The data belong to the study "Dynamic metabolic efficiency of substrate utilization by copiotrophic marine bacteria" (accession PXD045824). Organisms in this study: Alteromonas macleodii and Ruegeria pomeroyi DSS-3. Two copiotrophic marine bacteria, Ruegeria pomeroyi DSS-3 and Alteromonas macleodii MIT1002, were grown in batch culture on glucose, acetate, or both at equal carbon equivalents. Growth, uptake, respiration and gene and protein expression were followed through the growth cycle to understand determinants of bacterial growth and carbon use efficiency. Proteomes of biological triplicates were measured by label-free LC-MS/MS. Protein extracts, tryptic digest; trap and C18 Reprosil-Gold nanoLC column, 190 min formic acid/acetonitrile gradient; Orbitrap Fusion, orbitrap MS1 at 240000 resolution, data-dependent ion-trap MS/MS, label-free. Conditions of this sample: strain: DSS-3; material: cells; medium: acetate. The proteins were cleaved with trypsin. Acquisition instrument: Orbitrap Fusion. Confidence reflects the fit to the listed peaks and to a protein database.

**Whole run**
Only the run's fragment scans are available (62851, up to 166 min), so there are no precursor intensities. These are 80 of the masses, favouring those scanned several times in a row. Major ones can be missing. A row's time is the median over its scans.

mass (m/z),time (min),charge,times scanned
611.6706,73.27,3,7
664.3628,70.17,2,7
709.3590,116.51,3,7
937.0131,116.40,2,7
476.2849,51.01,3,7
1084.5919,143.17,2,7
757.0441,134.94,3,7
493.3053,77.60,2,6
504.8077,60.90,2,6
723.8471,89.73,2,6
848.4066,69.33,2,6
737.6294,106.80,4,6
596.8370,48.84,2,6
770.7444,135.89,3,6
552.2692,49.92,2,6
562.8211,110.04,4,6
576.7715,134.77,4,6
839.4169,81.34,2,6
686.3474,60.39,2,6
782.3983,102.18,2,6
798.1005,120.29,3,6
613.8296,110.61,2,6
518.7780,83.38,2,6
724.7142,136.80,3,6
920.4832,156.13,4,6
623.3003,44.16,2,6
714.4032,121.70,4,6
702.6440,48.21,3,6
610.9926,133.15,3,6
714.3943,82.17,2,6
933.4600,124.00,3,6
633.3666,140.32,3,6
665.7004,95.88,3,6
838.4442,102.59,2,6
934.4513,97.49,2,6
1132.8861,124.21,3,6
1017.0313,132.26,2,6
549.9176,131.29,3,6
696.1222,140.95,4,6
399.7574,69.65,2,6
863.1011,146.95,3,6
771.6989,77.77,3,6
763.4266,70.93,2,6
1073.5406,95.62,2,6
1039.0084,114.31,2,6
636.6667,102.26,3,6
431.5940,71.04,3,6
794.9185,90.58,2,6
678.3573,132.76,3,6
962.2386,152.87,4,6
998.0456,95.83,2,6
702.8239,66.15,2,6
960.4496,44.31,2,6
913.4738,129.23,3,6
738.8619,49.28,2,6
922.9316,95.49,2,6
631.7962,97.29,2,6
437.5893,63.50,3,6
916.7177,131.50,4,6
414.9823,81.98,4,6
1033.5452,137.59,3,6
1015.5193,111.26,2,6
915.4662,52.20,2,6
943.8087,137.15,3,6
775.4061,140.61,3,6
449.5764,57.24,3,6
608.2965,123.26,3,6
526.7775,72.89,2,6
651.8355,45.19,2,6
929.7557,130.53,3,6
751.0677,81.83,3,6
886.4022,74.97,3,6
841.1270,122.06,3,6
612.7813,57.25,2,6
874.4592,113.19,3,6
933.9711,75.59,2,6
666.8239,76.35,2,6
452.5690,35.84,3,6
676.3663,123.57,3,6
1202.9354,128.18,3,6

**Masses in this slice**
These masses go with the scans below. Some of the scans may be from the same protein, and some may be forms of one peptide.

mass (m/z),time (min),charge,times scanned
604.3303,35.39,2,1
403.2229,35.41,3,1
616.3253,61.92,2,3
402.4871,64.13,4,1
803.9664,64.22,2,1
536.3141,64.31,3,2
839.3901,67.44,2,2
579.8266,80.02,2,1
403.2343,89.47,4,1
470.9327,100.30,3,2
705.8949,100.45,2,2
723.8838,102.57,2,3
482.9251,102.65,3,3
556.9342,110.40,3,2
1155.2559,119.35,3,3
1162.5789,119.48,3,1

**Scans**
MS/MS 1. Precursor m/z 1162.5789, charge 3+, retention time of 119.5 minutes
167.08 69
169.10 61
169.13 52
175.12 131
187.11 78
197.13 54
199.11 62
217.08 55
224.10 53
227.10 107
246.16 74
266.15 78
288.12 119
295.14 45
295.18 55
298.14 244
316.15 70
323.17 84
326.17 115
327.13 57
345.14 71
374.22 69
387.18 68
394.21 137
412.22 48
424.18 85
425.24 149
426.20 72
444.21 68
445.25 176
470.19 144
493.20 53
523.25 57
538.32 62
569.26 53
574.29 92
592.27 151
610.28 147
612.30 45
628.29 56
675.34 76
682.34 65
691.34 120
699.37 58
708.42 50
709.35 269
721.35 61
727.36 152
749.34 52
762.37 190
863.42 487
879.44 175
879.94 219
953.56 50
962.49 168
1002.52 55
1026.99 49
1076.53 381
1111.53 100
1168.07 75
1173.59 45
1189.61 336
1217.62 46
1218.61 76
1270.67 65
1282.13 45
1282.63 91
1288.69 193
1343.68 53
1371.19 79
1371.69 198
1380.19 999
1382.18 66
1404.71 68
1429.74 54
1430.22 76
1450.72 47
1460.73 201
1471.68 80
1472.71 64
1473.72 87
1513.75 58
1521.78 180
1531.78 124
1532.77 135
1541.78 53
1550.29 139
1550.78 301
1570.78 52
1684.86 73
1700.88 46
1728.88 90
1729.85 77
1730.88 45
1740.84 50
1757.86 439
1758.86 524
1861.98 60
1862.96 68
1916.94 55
Interpretation: unknown

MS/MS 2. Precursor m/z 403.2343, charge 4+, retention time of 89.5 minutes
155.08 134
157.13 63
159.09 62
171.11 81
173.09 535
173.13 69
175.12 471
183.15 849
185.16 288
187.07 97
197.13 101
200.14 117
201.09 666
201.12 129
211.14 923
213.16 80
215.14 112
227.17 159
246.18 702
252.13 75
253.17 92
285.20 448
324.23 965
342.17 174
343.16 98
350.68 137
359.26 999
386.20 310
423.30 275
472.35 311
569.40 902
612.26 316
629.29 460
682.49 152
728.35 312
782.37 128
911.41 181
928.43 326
Interpretation: AKADENVAELPILVK
Posterior probability: 99%
Lower-ranked matches: none in contention
Protein: Translation initiation factor IF-2 (infB, Q5LWL4)
Matched peaks: 171.11 (internal VA) | 173.09 (internal AE-CO) | 183.15 (internal LP-CO) | 185.16 (internal LV-CO) | 187.07 (internal AD) | 200.14 (b2) | 201.09 (internal AE) | 211.14 (internal LP) | 213.16 (internal LV) | 227.17 (internal IL) | 246.18 (y2) | 253.17 (b3-H2O) | 285.20 (y5++) | 324.23 (internal LPI) | 343.16 (internal ENV) | 359.26 (y3) | 386.20 (b4) | 423.30 (internal PILV) | 472.35 (y4) | 569.40 (y5) | 612.26 (b6-NH3) | 629.29 (b6) | 682.49 (y6) | 728.35 (b7) | 782.37 (b8-NH3) | 911.41 (b9-NH3) | 928.43 (b9)

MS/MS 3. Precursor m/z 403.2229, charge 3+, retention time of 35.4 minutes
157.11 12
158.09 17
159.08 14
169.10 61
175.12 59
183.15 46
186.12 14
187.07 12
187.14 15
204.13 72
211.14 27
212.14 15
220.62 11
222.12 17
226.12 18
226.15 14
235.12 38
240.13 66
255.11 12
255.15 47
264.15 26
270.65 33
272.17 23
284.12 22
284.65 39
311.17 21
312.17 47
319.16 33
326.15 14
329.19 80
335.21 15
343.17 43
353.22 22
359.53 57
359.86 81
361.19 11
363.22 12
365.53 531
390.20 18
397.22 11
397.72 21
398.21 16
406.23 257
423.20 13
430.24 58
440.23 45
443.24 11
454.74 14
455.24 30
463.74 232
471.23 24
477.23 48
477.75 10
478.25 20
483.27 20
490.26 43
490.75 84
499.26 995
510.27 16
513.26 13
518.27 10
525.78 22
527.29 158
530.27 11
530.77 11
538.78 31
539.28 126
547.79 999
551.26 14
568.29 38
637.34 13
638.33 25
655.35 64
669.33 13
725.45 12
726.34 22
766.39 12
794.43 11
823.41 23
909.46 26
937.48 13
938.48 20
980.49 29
Interpretation: LPADRQPTGPR
Posterior probability: 99%
Lower-ranked matches: none in contention
Protein: Response regulator (SPO0931, Q5LUX1)
Matched peaks: 157.11 (y1-H2O) | 158.09 (y1-NH3) | 159.08 (internal TG) | 169.10 (internal PA) | 175.12 (y1) | 183.15 (a2) | 187.07 (internal AD) | 211.14 (b2) | 226.12 (internal QP) | 255.15 (y2-NH3) | 264.15 (y5++) | 272.17 (y2) | 284.12 (internal PAD) | 312.17 (y3-NH3) | 329.19 (y3) | 343.17 (internal ADR) | 365.53 (y10+++) | 397.22 (precursor-H2O+++) | 397.72 (y7-NH3++) | 406.23 (y7++) | 430.24 (y4) | 440.23 (internal PADR) | 454.74 (y8-H2O++) | 455.24 (y8-NH3++) | 463.74 (y8++) | 471.23 (internal ADRQ) | 483.27 (internal RQPT) | 490.26 (y9-H2O++) | 490.75 (y9-NH3++) | 499.26 (y9++) | 510.27 (y5-NH3) | 527.29 (y5) | 538.78 (y10-H2O++) | 539.28 (y10-NH3++) | 547.79 (y10++) | 568.29 (internal PADRQ) | 637.34 (y6-H2O) | 638.33 (y6-NH3) | 655.35 (y6) | 794.43 (y7-NH3) | 909.46 (y8-NH3) | 980.49 (y9-NH3)

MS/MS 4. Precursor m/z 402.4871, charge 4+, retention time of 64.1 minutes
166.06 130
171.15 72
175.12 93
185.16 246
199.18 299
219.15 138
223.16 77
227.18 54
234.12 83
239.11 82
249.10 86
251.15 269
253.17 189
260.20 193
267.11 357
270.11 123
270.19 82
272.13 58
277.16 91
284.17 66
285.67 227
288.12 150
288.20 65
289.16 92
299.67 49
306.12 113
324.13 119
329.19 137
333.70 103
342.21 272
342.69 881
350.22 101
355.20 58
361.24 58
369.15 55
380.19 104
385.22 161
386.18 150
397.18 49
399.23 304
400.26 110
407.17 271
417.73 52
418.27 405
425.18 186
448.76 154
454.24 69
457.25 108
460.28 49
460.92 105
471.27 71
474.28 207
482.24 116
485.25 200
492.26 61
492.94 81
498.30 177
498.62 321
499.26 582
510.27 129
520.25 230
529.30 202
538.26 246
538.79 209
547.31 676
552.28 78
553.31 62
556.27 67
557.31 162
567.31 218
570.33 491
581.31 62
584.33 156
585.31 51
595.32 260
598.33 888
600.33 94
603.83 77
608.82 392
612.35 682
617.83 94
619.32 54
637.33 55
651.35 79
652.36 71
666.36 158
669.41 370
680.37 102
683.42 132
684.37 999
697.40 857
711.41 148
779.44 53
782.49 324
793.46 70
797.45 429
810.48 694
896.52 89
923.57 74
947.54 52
Interpretation: LLRDNVVIHEGTLK
Posterior probability: 99%
Lower-ranked matches: none in contention
Protein: Translation initiation factor IF-2 (infB, Q5LWL4)
Matched peaks: 199.18 (a2) | 227.18 (b2) | 260.20 (y2) | 270.11 (internal EGT-H2O) | 288.12 (internal EGT) | 306.12 (internal HEG-H2O) | 324.13 (internal HEG) | 342.69 (y6++) | 350.22 (internal VIH) | 361.24 (y3) | 380.19 (internal IHE) | 385.22 (internal LRD) | 386.18 (internal RDN) | 399.23 (y7++) | 418.27 (y4) | 425.18 (internal HEGT) | 448.76 (y8++) | 460.92 (y12+++) | 485.25 (internal RDNV) | 498.30 (b4) | 498.62 (y13+++) | 499.26 (internal LRDN) | 529.30 (y5-H2O) | 547.31 (y5) | 595.32 (b5-NH3) | 603.83 (y11-H2O++) | 612.35 (b5) | 666.36 (y6-H2O) | 683.42 (a6) | 684.37 (y6) | 711.41 (b6) | 779.44 (y7-H2O) | 782.49 (a7) | 793.46 (b7-NH3) | 797.45 (y7) | 810.48 (b7) | 896.52 (y8) | 923.57 (b8)

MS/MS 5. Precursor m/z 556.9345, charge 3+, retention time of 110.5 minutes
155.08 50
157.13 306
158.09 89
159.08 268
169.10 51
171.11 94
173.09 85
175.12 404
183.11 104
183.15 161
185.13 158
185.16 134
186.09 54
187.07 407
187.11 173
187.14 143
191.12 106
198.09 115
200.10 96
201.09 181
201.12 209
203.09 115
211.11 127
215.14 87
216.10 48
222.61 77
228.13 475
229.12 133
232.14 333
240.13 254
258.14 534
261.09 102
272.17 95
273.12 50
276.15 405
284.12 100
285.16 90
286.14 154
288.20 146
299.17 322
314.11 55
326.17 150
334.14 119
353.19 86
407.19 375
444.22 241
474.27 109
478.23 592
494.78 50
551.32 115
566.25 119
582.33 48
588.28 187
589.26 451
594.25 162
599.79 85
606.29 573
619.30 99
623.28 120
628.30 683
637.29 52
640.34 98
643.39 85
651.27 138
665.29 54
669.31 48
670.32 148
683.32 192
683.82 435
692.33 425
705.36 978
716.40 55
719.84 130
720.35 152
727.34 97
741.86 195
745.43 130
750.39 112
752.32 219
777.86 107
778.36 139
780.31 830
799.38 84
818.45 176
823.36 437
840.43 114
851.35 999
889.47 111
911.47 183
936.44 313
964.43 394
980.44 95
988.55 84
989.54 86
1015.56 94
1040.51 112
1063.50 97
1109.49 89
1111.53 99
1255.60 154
Interpretation: ADVQGSAEAIVQAMEK plus a sodium ion in place of a proton (+21.982 Da), site not determined
Posterior probability: 90%
Lower-ranked matches: none in contention
Protein: Translation initiation factor IF-2 (infB, Q5LWL4)
Matched peaks: 157.13 (internal AI-CO) | 158.09 (internal QG-CO) | 159.08 (a2) | 185.13 (internal AI) | 186.09 (internal QG) | 187.07 (b2) | 198.09 (internal GSA-H2O) | 200.10 (internal QA) | 203.09 (internal AM) | 216.10 (internal GSA) | 228.13 (internal VQ) | 258.14 (a3) | 261.09 (internal ME) | 273.12 (internal QGS) | 276.15 (y2) | 285.16 (internal VQG) | 286.14 (b3) | 299.17 (internal VQA) | 353.19 (y6++) | 407.19 (y3) | 478.23 (y4) | 588.28 (y5-H2O) | 589.26 (y5-NH3) | 599.79 (y11++) | 606.29 (y5) | 619.30 (y12-H2O++) | 628.30 (y12++) | 683.32 (y13-H2O++) | 683.82 (y13-NH3++) | 692.33 (y13++) | 705.36 (y6) | 741.86 (y14++) | 752.32 (a8) | 780.31 (b8) | 799.38 (y15++) | 818.45 (y7) | 823.36 (a9) | 851.35 (b9) | 889.47 (y8) | 936.44 (a10) | 964.43 (b10) | 1040.51 (y9) | 1063.50 (b11) | 1111.53 (y10) | 1255.60 (y12)

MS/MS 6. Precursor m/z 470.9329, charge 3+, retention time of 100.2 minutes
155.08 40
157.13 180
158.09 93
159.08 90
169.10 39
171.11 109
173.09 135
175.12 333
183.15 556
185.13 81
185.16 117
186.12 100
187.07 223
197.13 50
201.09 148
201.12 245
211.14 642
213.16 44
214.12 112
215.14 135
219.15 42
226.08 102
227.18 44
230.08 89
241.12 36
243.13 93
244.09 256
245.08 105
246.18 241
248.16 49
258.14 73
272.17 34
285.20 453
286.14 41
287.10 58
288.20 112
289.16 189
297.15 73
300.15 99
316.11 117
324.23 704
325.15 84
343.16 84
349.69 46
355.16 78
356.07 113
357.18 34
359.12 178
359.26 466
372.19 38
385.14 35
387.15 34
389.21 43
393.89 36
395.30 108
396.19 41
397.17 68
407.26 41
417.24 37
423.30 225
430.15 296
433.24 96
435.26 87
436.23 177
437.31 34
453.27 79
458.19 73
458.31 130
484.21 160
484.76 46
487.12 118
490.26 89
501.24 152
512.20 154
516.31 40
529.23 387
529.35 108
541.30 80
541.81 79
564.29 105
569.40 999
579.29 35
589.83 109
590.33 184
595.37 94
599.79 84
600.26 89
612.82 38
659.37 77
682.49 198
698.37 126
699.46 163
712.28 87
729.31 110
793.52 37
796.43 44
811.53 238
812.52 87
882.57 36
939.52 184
Against scan 2, the neutral mass is about 199.13 Da lighter. Shared peaks include that scan's y2, y3, y5, y5++ and y6. Moved by the same mass: that scan's b4 to 187.07 (b2 here), b6 to 430.15 (b4 here), b7 to 529.23 (b5 here), b9 to 729.31 (b7 here).
Interpretation: ADENVAELPILVK
Posterior probability: 99%
Lower-ranked matches: none in contention
Protein: Translation initiation factor IF-2 (infB, Q5LWL4)
Matched peaks: 159.08 (a2) | 187.07 (b2) | 246.18 (y2) | 285.20 (y5++) | 300.15 (internal VAE) | 316.11 (b3) | 324.23 (internal LPI) | 325.15 (internal ENV-H2O) | 343.16 (internal ENV) | 359.12 (internal DEN) | 359.26 (y3) | 423.30 (internal PILV) | 430.15 (b4) | 437.31 (internal LPIL) | 453.27 (internal ELPI) | 458.19 (internal DENV) | 512.20 (b5-NH3) | 529.23 (b5) | 569.40 (y5) | 600.26 (b6) | 682.49 (y6) | 712.28 (b7-NH3) | 729.31 (b7) | 793.52 (y7-H2O) | 811.53 (y7) | 882.57 (y8)

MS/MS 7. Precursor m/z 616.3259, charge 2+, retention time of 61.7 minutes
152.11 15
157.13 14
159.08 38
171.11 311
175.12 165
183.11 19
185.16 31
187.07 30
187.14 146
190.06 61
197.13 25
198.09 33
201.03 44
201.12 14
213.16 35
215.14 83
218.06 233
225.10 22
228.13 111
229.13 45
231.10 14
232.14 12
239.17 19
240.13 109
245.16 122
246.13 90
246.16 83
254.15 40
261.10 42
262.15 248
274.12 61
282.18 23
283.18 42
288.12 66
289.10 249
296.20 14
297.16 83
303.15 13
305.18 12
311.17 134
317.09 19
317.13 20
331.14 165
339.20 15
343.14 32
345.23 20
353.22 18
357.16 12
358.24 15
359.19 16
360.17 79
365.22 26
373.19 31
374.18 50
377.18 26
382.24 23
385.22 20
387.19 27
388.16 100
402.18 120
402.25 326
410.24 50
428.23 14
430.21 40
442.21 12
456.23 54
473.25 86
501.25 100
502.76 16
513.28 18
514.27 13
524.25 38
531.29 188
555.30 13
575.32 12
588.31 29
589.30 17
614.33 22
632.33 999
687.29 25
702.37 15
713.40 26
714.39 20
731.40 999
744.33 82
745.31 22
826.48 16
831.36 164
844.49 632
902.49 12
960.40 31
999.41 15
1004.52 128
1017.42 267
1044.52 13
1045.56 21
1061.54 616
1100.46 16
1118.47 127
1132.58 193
Interpretation: VAGC[Carbamidomethyl]LVTEGVAR
Posterior probability: 99%
Lower-ranked matches: none in contention
Protein: Translation initiation factor IF-2 (infB, Q5LWL4)
Matched peaks: 159.08 (internal EG-CO) | 171.11 (b2) | 175.12 (y1) | 183.11 (internal VT-H2O) | 185.16 (internal LV-CO) | 187.07 (internal EG) | 190.06 (internal GC[Carbamidomethyl]-CO) | 201.12 (internal VT) | 213.16 (internal LV) | 218.06 (internal GC[Carbamidomethyl]) | 228.13 (b3) | 229.13 (y2-NH3) | 231.10 (internal TE) | 246.13 (internal C[Carbamidomethyl]L-CO) | 246.16 (y2) | 274.12 (internal C[Carbamidomethyl]L) | 288.12 (internal TEG) | 289.10 (internal AGC[Carbamidomethyl]) | 331.14 (internal GC[Carbamidomethyl]L) | 360.17 (a4) | 373.19 (internal C[Carbamidomethyl]LV) | 385.22 (y4-NH3) | 387.19 (internal VTEG) | 388.16 (b4) | 402.18 (internal AGC[Carbamidomethyl]L) | 402.25 (y4) | 430.21 (internal GC[Carbamidomethyl]LV) | 473.25 (a5) | 501.25 (b5) | 502.76 (y9++) | 513.28 (y5-H2O) | 514.27 (y5-NH3) | 531.29 (y5) | 614.33 (y6-H2O) | 632.33 (y6) | 731.40 (y7) | 826.48 (y8-H2O) | 844.49 (y8) | 1004.52 (y9) | 1044.52 (y10-NH3) | 1061.54 (y10) | 1132.58 (y11)
Looks chimeric with: ITGESGYFDSR, charge 2, m/z 616.28; its peaks: 215.14 (b2) | 262.15 (y2) | 377.18 (y3) | 524.25 (y4) | 744.33 (y6) | 831.36 (y7) | 960.40 (y8) | 1017.42 (y9) | 1118.47 (y10)

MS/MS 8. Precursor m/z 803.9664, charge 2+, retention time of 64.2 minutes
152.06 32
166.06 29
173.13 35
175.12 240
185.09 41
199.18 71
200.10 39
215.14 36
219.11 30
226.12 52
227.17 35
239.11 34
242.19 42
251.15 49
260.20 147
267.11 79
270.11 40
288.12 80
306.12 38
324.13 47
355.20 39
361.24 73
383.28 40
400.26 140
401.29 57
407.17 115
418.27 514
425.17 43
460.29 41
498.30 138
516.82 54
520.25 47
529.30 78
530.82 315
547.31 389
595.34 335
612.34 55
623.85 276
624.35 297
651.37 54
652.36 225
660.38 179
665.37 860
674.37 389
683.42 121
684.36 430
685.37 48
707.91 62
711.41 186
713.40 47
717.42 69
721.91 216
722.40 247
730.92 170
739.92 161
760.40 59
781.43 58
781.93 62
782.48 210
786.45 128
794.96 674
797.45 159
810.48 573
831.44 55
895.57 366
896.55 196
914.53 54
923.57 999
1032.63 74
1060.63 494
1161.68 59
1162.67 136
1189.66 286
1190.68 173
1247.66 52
Same neutral mass as scan 4, in a different charge state and at about the same time. Shared peaks include scan 4's b7, b8, y2, y3, y4, y5, y6 and y7.
Interpretation: LLRDNVVIHEGTLK
Posterior probability: 99%
Lower-ranked matches: none in contention
Protein: Translation initiation factor IF-2 (infB, Q5LWL4)
Matched peaks: 199.18 (a2) | 215.14 (internal TL) | 227.17 (b2) | 239.11 (internal HE-CO) | 242.19 (y2-H2O) | 251.15 (internal IH) | 260.20 (y2) | 267.11 (internal HE) | 270.11 (internal EGT-H2O) | 288.12 (internal EGT) | 306.12 (internal HEG-H2O) | 324.13 (internal HEG) | 361.24 (y3) | 383.28 (b3) | 400.26 (y4-H2O) | 418.27 (y4) | 498.30 (b4) | 529.30 (y5-H2O) | 530.82 (b9++) | 547.31 (y5) | 595.34 (b10++) | 612.34 (b5) | 623.85 (b11++) | 624.35 (b11++ isotope) | 665.37 (b12-H2O++) | 674.37 (b12++) | 683.42 (a6) | 684.36 (y6) | 711.41 (b6) | 721.91 (b13-H2O++) | 722.40 (b13-NH3++) | 730.92 (b13++) | 794.96 (precursor-H2O++) | 797.45 (y7) | 810.48 (b7) | 895.57 (a8) | 923.57 (b8) | 1032.63 (a9) | 1060.63 (b9) | 1189.66 (b10)

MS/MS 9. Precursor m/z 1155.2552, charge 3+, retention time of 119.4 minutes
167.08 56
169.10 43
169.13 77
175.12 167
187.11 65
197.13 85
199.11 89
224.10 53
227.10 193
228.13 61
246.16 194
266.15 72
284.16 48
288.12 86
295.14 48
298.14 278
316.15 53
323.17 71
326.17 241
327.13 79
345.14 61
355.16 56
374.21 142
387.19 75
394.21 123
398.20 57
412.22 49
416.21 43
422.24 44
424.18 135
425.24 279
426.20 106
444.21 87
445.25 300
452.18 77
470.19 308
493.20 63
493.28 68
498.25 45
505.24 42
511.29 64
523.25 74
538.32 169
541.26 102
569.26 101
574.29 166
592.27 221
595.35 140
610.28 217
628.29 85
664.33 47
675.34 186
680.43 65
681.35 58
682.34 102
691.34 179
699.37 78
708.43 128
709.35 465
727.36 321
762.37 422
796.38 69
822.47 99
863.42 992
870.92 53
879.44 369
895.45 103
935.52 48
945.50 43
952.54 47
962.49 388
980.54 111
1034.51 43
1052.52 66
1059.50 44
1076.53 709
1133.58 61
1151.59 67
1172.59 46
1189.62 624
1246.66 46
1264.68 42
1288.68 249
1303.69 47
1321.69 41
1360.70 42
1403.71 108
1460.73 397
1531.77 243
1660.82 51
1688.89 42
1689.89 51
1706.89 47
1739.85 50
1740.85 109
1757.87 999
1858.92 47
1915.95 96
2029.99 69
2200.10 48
Interpretation: VSEAGPSVPVEVLGLNGTPEAGDVLNVTSTEAQAR
Posterior probability: 99%
Lower-ranked matches: none in contention
Protein: Translation initiation factor IF-2 (infB, Q5LWL4)
Matched peaks: 169.10 (b2-H2O) | 169.13 (internal VP-CO) | 175.12 (y1) | 187.11 (b2) | 197.13 (internal VP) | 199.11 (internal TP) | 227.10 (internal PE) | 228.13 (internal LN) | 246.16 (y2) | 266.15 (internal PSV-H2O) | 284.16 (internal PSV) | 288.12 (internal SEA) | 298.14 (b3-H2O) | 316.15 (b3) | 326.17 (internal PVE) | 345.14 (internal SEAG) | 355.16 (internal EAGP) | 374.21 (y3) | 387.19 (b4) | 416.21 (a5) | 425.24 (internal VPVE) | 426.20 (b5-H2O) | 444.21 (b5) | 445.25 (y4) | 470.19 (internal PEAGD) | 523.25 (b6-H2O) | 538.32 (internal PVEVL) | 541.26 (b6) | 569.26 (internal PEAGDV) | 574.29 (y5) | 595.35 (internal PVEVLG) | 610.28 (b7-H2O) | 628.29 (b7) | 675.34 (y6) | 699.37 (a8) | 709.35 (b8-H2O) | 727.36 (b8) | 762.37 (y7) | 863.42 (y8) | 870.92 (y17-NH3++) | 879.44 (y17++) | 962.49 (y9) | 1034.51 (b11-H2O) | 1052.52 (b11) | 1059.50 (y10-NH3) | 1076.53 (y10) | 1133.58 (b12-H2O) | 1151.59 (b12) | 1172.59 (y11-NH3) | 1189.62 (y11) | 1246.66 (b13-H2O) | 1264.68 (b13) | 1288.68 (y12) | 1303.69 (b14-H2O) | 1321.69 (b14) | 1360.70 (y27-NH3++) | 1403.71 (y13) | 1460.73 (y14) | 1531.77 (y15) | 1660.82 (y16) | 1688.89 (b18-H2O) | 1689.89 (b18-H2O isotope) | 1706.89 (b18) | 1739.85 (y17-H2O) | 1740.85 (y17-NH3) | 1757.87 (y17) | 1858.92 (y18) | 1915.95 (y19) | 2029.99 (y20)

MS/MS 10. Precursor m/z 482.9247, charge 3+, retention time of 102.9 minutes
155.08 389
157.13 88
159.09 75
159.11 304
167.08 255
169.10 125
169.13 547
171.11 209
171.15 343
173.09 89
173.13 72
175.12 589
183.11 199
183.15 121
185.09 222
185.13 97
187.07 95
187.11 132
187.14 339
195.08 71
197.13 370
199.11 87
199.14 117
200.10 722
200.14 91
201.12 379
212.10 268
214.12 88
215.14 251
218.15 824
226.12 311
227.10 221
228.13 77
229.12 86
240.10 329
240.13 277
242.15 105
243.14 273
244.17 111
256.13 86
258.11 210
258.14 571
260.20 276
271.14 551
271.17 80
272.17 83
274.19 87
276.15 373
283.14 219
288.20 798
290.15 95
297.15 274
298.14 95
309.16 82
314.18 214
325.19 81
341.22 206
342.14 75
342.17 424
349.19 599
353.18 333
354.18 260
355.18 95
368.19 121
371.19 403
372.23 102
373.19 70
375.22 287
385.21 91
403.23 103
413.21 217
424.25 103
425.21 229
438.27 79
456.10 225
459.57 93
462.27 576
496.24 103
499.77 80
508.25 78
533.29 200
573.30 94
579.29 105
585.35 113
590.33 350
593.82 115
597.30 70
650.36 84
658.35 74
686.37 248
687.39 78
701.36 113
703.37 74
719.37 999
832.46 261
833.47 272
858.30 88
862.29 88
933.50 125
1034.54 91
Interpretation: AAAGAATTLEQLMAK
Posterior probability: 99%
Lower-ranked matches: none in contention
Protein: Translation initiation factor IF-2 (infB, Q5LWL4)
Matched peaks: 200.10 (internal AAG) | 200.14 (y2-H2O) | 201.12 (y2-NH3) | 214.12 (b3) | 218.15 (y2) | 243.14 (a4) | 271.14 (b4) | 314.18 (a5) | 342.17 (b5) | 349.19 (y3) | 353.18 (internal LEQ-H2O) | 371.19 (internal LEQ) | 373.19 (internal QLM) | 413.21 (b6) | 496.24 (b7-H2O) | 573.30 (y5-NH3) | 590.33 (y5) | 597.30 (b8-H2O) | 701.36 (y6-H2O) | 719.37 (y6) | 832.46 (y7) | 833.47 (y7 isotope) | 933.50 (y8) | 1034.54 (y9)

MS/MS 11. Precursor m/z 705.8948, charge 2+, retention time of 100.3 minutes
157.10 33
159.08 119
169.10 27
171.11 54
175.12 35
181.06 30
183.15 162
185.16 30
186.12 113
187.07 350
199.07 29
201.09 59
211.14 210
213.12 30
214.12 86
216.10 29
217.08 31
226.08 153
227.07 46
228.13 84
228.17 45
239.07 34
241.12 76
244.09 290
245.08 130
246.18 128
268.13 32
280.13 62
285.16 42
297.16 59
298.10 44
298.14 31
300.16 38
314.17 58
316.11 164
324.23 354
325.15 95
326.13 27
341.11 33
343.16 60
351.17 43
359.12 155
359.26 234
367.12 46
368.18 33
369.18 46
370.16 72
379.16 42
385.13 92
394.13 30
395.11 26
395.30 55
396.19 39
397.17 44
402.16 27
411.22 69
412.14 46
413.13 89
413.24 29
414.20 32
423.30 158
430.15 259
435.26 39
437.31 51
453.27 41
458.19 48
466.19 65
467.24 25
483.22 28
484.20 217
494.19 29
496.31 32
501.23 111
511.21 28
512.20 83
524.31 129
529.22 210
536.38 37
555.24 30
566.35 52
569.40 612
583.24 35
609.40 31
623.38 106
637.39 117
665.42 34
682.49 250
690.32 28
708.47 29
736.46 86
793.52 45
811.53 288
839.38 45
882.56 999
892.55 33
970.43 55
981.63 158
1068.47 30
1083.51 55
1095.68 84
Same neutral mass as scan 6, at another charge and at about the same time. The peaks in common include that scan's b4, b5, y2, y3, y5, y6, y7 and y8.
Interpretation: ADENVAELPILVK
Posterior probability: 99%
Lower-ranked matches: none in contention
Protein: Translation initiation factor IF-2 (infB, Q5LWL4)
Matched peaks: 159.08 (a2) | 171.11 (internal VA) | 183.15 (internal LP-CO) | 186.12 (internal NV-CO) | 187.07 (b2) | 201.09 (internal AE) | 211.14 (internal LP) | 214.12 (internal NV) | 216.10 (internal EN-CO) | 217.08 (internal DE-CO) | 226.08 (internal EN-H2O) | 227.07 (internal DE-H2O) | 228.17 (y2-H2O) | 244.09 (internal EN) | 245.08 (internal DE) | 246.18 (y2) | 285.16 (internal NVA) | 298.10 (b3-H2O) | 300.16 (internal VAE) | 314.17 (internal AEL) | 316.11 (b3) | 324.23 (internal LPI) | 325.15 (internal ENV-H2O) | 341.11 (internal DEN-H2O) | 343.16 (internal ENV) | 359.12 (internal DEN) | 359.26 (y3) | 402.16 (a4) | 411.22 (internal AELP) | 412.14 (b4-H2O) | 413.13 (b4-NH3) | 413.24 (internal VAEL) | 414.20 (internal ENVA) | 423.30 (internal PILV) | 430.15 (b4) | 437.31 (internal LPIL) | 453.27 (internal ELPI) | 458.19 (internal DENV) | 501.23 (a5) | 511.21 (b5-H2O) | 512.20 (b5-NH3) | 529.22 (b5) | 569.40 (y5) | 583.24 (b6-NH3) | 682.49 (y6) | 793.52 (y7-H2O) | 811.53 (y7) | 882.56 (y8) | 981.63 (y9) | 1095.68 (y10)

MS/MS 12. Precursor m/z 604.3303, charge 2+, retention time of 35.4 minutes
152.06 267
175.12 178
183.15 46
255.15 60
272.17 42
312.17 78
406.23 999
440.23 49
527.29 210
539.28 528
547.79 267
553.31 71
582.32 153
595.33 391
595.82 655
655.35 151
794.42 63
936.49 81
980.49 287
Same neutral mass as scan 3, at another charge and at about the same time. Shared peaks include scan 3's y1, y2, y5, y6, y7++ and y10++.
Interpretation: LPADRQPTGPR
Posterior probability: 99%
Lower-ranked matches: none in contention
Protein: Response regulator (SPO0931, Q5LUX1)
Matched peaks: 175.12 (y1) | 183.15 (a2) | 255.15 (y2-NH3) | 272.17 (y2) | 312.17 (y3-NH3) | 406.23 (y7++) | 440.23 (internal PADR) | 527.29 (y5) | 539.28 (y10-NH3++) | 547.79 (y10++) | 553.31 (b5) | 595.33 (precursor-H2O++) | 595.82 (precursor-NH3++) | 655.35 (y6) | 936.49 (b9) | 980.49 (y9-NH3)

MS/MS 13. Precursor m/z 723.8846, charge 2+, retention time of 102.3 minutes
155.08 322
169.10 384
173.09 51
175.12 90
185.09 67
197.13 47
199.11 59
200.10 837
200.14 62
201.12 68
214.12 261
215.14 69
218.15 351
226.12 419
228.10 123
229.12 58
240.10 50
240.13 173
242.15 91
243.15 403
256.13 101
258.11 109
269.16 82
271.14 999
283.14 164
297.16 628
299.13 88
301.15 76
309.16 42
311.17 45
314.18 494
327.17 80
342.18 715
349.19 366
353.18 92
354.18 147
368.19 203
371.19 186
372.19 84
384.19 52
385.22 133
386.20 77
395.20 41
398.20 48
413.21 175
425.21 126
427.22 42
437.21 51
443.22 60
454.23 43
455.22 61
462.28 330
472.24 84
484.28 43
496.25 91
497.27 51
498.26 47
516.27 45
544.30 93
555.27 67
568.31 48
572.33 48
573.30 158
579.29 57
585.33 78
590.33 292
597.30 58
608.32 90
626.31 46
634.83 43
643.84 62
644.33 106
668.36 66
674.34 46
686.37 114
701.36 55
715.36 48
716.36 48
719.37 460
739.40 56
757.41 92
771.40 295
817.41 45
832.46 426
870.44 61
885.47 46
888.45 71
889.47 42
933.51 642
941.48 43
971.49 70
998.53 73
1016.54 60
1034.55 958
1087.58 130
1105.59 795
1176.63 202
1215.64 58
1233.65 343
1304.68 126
The same neutral mass as scan 10, at another charge. Shared peaks include that scan's b6, y2, y3, y5, y6, y7, y8 and y9.
Interpretation: AAAGAATTLEQLMAK
Posterior probability: 99%
Lower-ranked matches: none in contention
Protein: Translation initiation factor IF-2 (infB, Q5LWL4)
Matched peaks: 155.08 (internal AT-H2O) | 173.09 (internal AT) | 197.13 (internal TL-H2O) | 200.10 (internal AAG) | 200.14 (y2-H2O) | 201.12 (y2-NH3) | 214.12 (b3) | 215.14 (internal TL) | 218.15 (y2) | 240.10 (internal EQ-H2O) | 242.15 (internal QL) | 243.15 (a4) | 258.11 (internal EQ) | 271.14 (b4) | 301.15 (internal GAAT) | 314.18 (a5) | 342.18 (b5) | 349.19 (y3) | 353.18 (internal LEQ-H2O) | 371.19 (internal LEQ) | 385.22 (a6) | 395.20 (b6-H2O) | 413.21 (b6) | 462.28 (y4) | 472.24 (internal TLEQ) | 496.25 (b7-H2O) | 544.30 (y10-H2O++) | 573.30 (y5-NH3) | 590.33 (y5) | 597.30 (b8-H2O) | 608.32 (y12-H2O++) | 643.84 (y13-H2O++) | 644.33 (y13-NH3++) | 701.36 (y6-H2O) | 715.36 (precursor-NH3++) | 719.37 (y6) | 832.46 (y7) | 933.51 (y8) | 1016.54 (y9-H2O) | 1034.55 (y9) | 1087.58 (y10-H2O) | 1105.59 (y10) | 1176.63 (y11) | 1215.64 (y12-H2O) | 1233.65 (y12) | 1304.68 (y13)

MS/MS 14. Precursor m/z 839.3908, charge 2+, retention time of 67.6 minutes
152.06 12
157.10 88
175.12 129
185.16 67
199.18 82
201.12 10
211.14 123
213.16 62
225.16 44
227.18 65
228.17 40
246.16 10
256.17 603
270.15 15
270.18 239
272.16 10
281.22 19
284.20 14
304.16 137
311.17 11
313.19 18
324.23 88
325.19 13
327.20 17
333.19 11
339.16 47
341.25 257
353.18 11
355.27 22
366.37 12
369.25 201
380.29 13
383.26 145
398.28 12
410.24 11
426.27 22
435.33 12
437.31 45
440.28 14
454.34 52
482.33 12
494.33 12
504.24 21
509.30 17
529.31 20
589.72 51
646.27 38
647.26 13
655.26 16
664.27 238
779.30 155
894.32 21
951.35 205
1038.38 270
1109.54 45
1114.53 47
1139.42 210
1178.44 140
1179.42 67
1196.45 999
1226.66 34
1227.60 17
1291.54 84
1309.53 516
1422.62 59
Interpretation: VGVILGTSGDDC[Carbamidomethyl]AEER
Posterior probability: 99%
Lower-ranked matches: none in contention
Protein: Response regulator (SPO0931, Q5LUX1)
Matched peaks: 157.10 (b2) | 175.12 (y1) | 185.16 (internal VI-CO) | 199.18 (internal IL-CO) | 213.16 (internal VI) | 227.18 (internal IL) | 228.17 (a3) | 256.17 (b3) | 270.18 (internal GVI) | 272.16 (internal LGT) | 284.20 (internal ILG) | 304.16 (y2) | 341.25 (a4) | 369.25 (b4) | 383.26 (internal GVIL) | 454.34 (a5) | 482.33 (b5) | 504.24 (y4) | 589.72 (y11-H2O++) | 646.27 (y5-H2O) | 664.27 (y5) | 779.30 (y6) | 894.32 (y7) | 951.35 (y8) | 1038.38 (y9) | 1139.42 (y10) | 1178.44 (y11-H2O) | 1179.42 (y11-NH3) | 1196.45 (y11) | 1309.53 (y12) | 1422.62 (y13)

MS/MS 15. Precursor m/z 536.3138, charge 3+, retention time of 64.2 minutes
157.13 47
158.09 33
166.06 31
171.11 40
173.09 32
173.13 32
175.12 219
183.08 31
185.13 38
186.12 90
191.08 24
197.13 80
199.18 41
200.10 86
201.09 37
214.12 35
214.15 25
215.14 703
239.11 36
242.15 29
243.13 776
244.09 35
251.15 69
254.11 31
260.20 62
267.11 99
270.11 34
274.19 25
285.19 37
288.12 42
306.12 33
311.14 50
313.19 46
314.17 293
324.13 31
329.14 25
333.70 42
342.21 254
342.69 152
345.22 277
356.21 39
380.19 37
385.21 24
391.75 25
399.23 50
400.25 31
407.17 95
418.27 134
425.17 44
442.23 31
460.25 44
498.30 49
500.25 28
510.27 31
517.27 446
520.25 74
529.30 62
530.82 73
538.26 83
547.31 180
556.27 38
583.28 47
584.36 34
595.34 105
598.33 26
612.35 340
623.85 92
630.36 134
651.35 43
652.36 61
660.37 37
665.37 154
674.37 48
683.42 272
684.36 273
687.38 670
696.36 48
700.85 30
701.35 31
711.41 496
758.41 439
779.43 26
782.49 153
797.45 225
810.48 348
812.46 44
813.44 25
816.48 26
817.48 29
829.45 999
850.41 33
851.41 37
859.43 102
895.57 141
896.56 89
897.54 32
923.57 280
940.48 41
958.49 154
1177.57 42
The same neutral mass as scan 4, at another charge and at about the same time. Shared peaks include scan 4's b7, b8, y2, y4, y5, y6++, y7 and y7++.
Interpretation: LLRDNVVIHEGTLK
Posterior probability: 99%
Lower-ranked matches: none in contention
Protein: Translation initiation factor IF-2 (infB, Q5LWL4)
Matched peaks: 199.18 (a2) | 260.20 (y2) | 270.11 (internal EGT-H2O) | 288.12 (internal EGT) | 306.12 (internal HEG-H2O) | 313.19 (internal NVV) | 324.13 (internal HEG) | 329.14 (internal DNV) | 342.69 (y6++) | 356.21 (b6++) | 380.19 (internal IHE) | 399.23 (y7++) | 400.25 (y4-H2O) | 418.27 (y4) | 425.17 (internal HEGT) | 498.30 (b4) | 529.30 (y5-H2O) | 530.82 (b9++) | 547.31 (y5) | 595.34 (b10++) | 612.35 (b5) | 623.85 (b11++) | 665.37 (b12-H2O++) | 674.37 (b12++) | 683.42 (a6) | 711.41 (b6) | 779.43 (y7-H2O) | 782.49 (a7) | 797.45 (y7) | 810.48 (b7) | 895.57 (a8) | 923.57 (b8)
Looks chimeric with: LEAAGLGDAVR, charge 2, m/z 536.29; its peaks: 175.12 (y1) | 243.13 (b2) | 274.19 (y2) | 314.17 (b3) | 345.22 (y3) | 385.21 (b4) | 442.23 (b5) | 460.25 (y4) | 517.27 (y5) | 630.36 (y6) | 687.38 (y7) | 758.41 (y8) | 829.45 (y9) | 958.49 (y10)

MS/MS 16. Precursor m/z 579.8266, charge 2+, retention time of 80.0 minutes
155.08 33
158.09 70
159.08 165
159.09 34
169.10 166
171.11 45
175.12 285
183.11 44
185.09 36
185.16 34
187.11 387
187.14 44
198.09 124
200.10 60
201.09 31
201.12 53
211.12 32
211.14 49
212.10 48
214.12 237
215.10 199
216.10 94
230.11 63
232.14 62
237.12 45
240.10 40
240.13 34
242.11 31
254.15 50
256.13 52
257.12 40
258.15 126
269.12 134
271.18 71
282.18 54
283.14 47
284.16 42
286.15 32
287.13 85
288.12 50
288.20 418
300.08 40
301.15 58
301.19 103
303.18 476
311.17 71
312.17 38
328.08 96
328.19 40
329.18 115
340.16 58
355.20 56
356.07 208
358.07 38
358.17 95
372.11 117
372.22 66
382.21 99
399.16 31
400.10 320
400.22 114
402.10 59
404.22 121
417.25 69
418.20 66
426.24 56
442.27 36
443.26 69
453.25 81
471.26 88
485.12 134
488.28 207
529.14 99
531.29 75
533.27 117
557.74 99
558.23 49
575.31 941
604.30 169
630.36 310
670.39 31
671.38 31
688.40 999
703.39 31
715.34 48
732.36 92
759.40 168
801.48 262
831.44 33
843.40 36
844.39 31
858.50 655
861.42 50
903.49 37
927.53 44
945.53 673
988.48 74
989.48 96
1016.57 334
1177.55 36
Interpretation: AAASGLLSAEIR
Posterior probability: 99%
Lower-ranked matches: none in contention
Protein: Translation initiation factor IF-2 (infB, Q5LWL4)
Matched peaks: 158.09 (y1-NH3) | 159.08 (internal AS) | 171.11 (internal GL) | 175.12 (y1) | 183.11 (internal LS-H2O) | 198.09 (internal ASG-H2O) | 201.09 (internal AE) | 201.12 (internal LS) | 212.10 (internal AAS-H2O) | 214.12 (b3) | 216.10 (internal ASG) | 230.11 (internal AAS) | 240.13 (internal SGL-H2O) | 258.15 (internal SGL) | 271.18 (y2-NH3) | 283.14 (b4-H2O) | 287.13 (internal AASG) | 288.12 (internal SAE) | 288.20 (y2) | 301.15 (b4) | 329.18 (internal ASGL) | 340.16 (b5-H2O) | 358.17 (b5) | 400.22 (y3-NH3) | 417.25 (y3) | 443.26 (a6) | 453.25 (b6-H2O) | 471.26 (b6) | 488.28 (y4) | 575.31 (y5) | 670.39 (y6-H2O) | 688.40 (y6) | 801.48 (y7) | 858.50 (y8) | 927.53 (y9-H2O) | 945.53 (y9) | 1016.57 (y10)
Looks chimeric with: DVLSAAGMGAQQAETAGR, charge 3, m/z 578.28; its peaks: 215.10 (b2) | 232.14 (y2) | 303.18 (y3) | 404.22 (y4) | 533.27 (y5) | 604.30 (y6) | 732.36 (y7) | 988.48 (y10)

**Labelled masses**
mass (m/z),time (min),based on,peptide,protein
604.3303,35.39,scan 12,LPADRQPTGPR,Response regulator (Q5LUX1)
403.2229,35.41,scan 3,LPADRQPTGPR,Response regulator (Q5LUX1)
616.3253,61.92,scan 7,VAGC[Carbamidomethyl]LVTEGVAR,infB
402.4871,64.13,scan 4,LLRDNVVIHEGTLK,infB
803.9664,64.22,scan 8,LLRDNVVIHEGTLK,infB
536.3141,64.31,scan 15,LLRDNVVIHEGTLK,infB
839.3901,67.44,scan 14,VGVILGTSGDDC[Carbamidomethyl]AEER,Response regulator (Q5LUX1)
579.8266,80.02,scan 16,AAASGLLSAEIR,infB
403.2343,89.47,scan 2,AKADENVAELPILVK,infB
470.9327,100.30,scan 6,ADENVAELPILVK,infB
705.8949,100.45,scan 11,ADENVAELPILVK,infB
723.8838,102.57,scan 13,AAAGAATTLEQLMAK,infB
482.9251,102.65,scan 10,AAAGAATTLEQLMAK,infB
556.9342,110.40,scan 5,"ADVQGSAEAIVQAMEK and a sodium ion in place of a proton (+21.982 Da), position not fixed by the fragments",infB
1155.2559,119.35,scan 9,VSEAGPSVPVEVLGLNGTPEAGDVLNVTSTEAQAR,infB
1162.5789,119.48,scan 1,unlabelled,-

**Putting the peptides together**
- Scans 2, 4, 5, 6, 7, 8, 9, 10, 11, 13, 15 and 16: 8 peptides of Translation initiation factor IF-2 (infB, Q5LWL4). These scans cover residues 561-595, 610-655, 725-736, 757-768 and 775-788 of its 835 residues.
- Scans 3, 12 and 14: 2 peptides of Response regulator (SPO0931, Q5LUX1). These scans cover residues 95-110 and 138-148 of its 239 residues.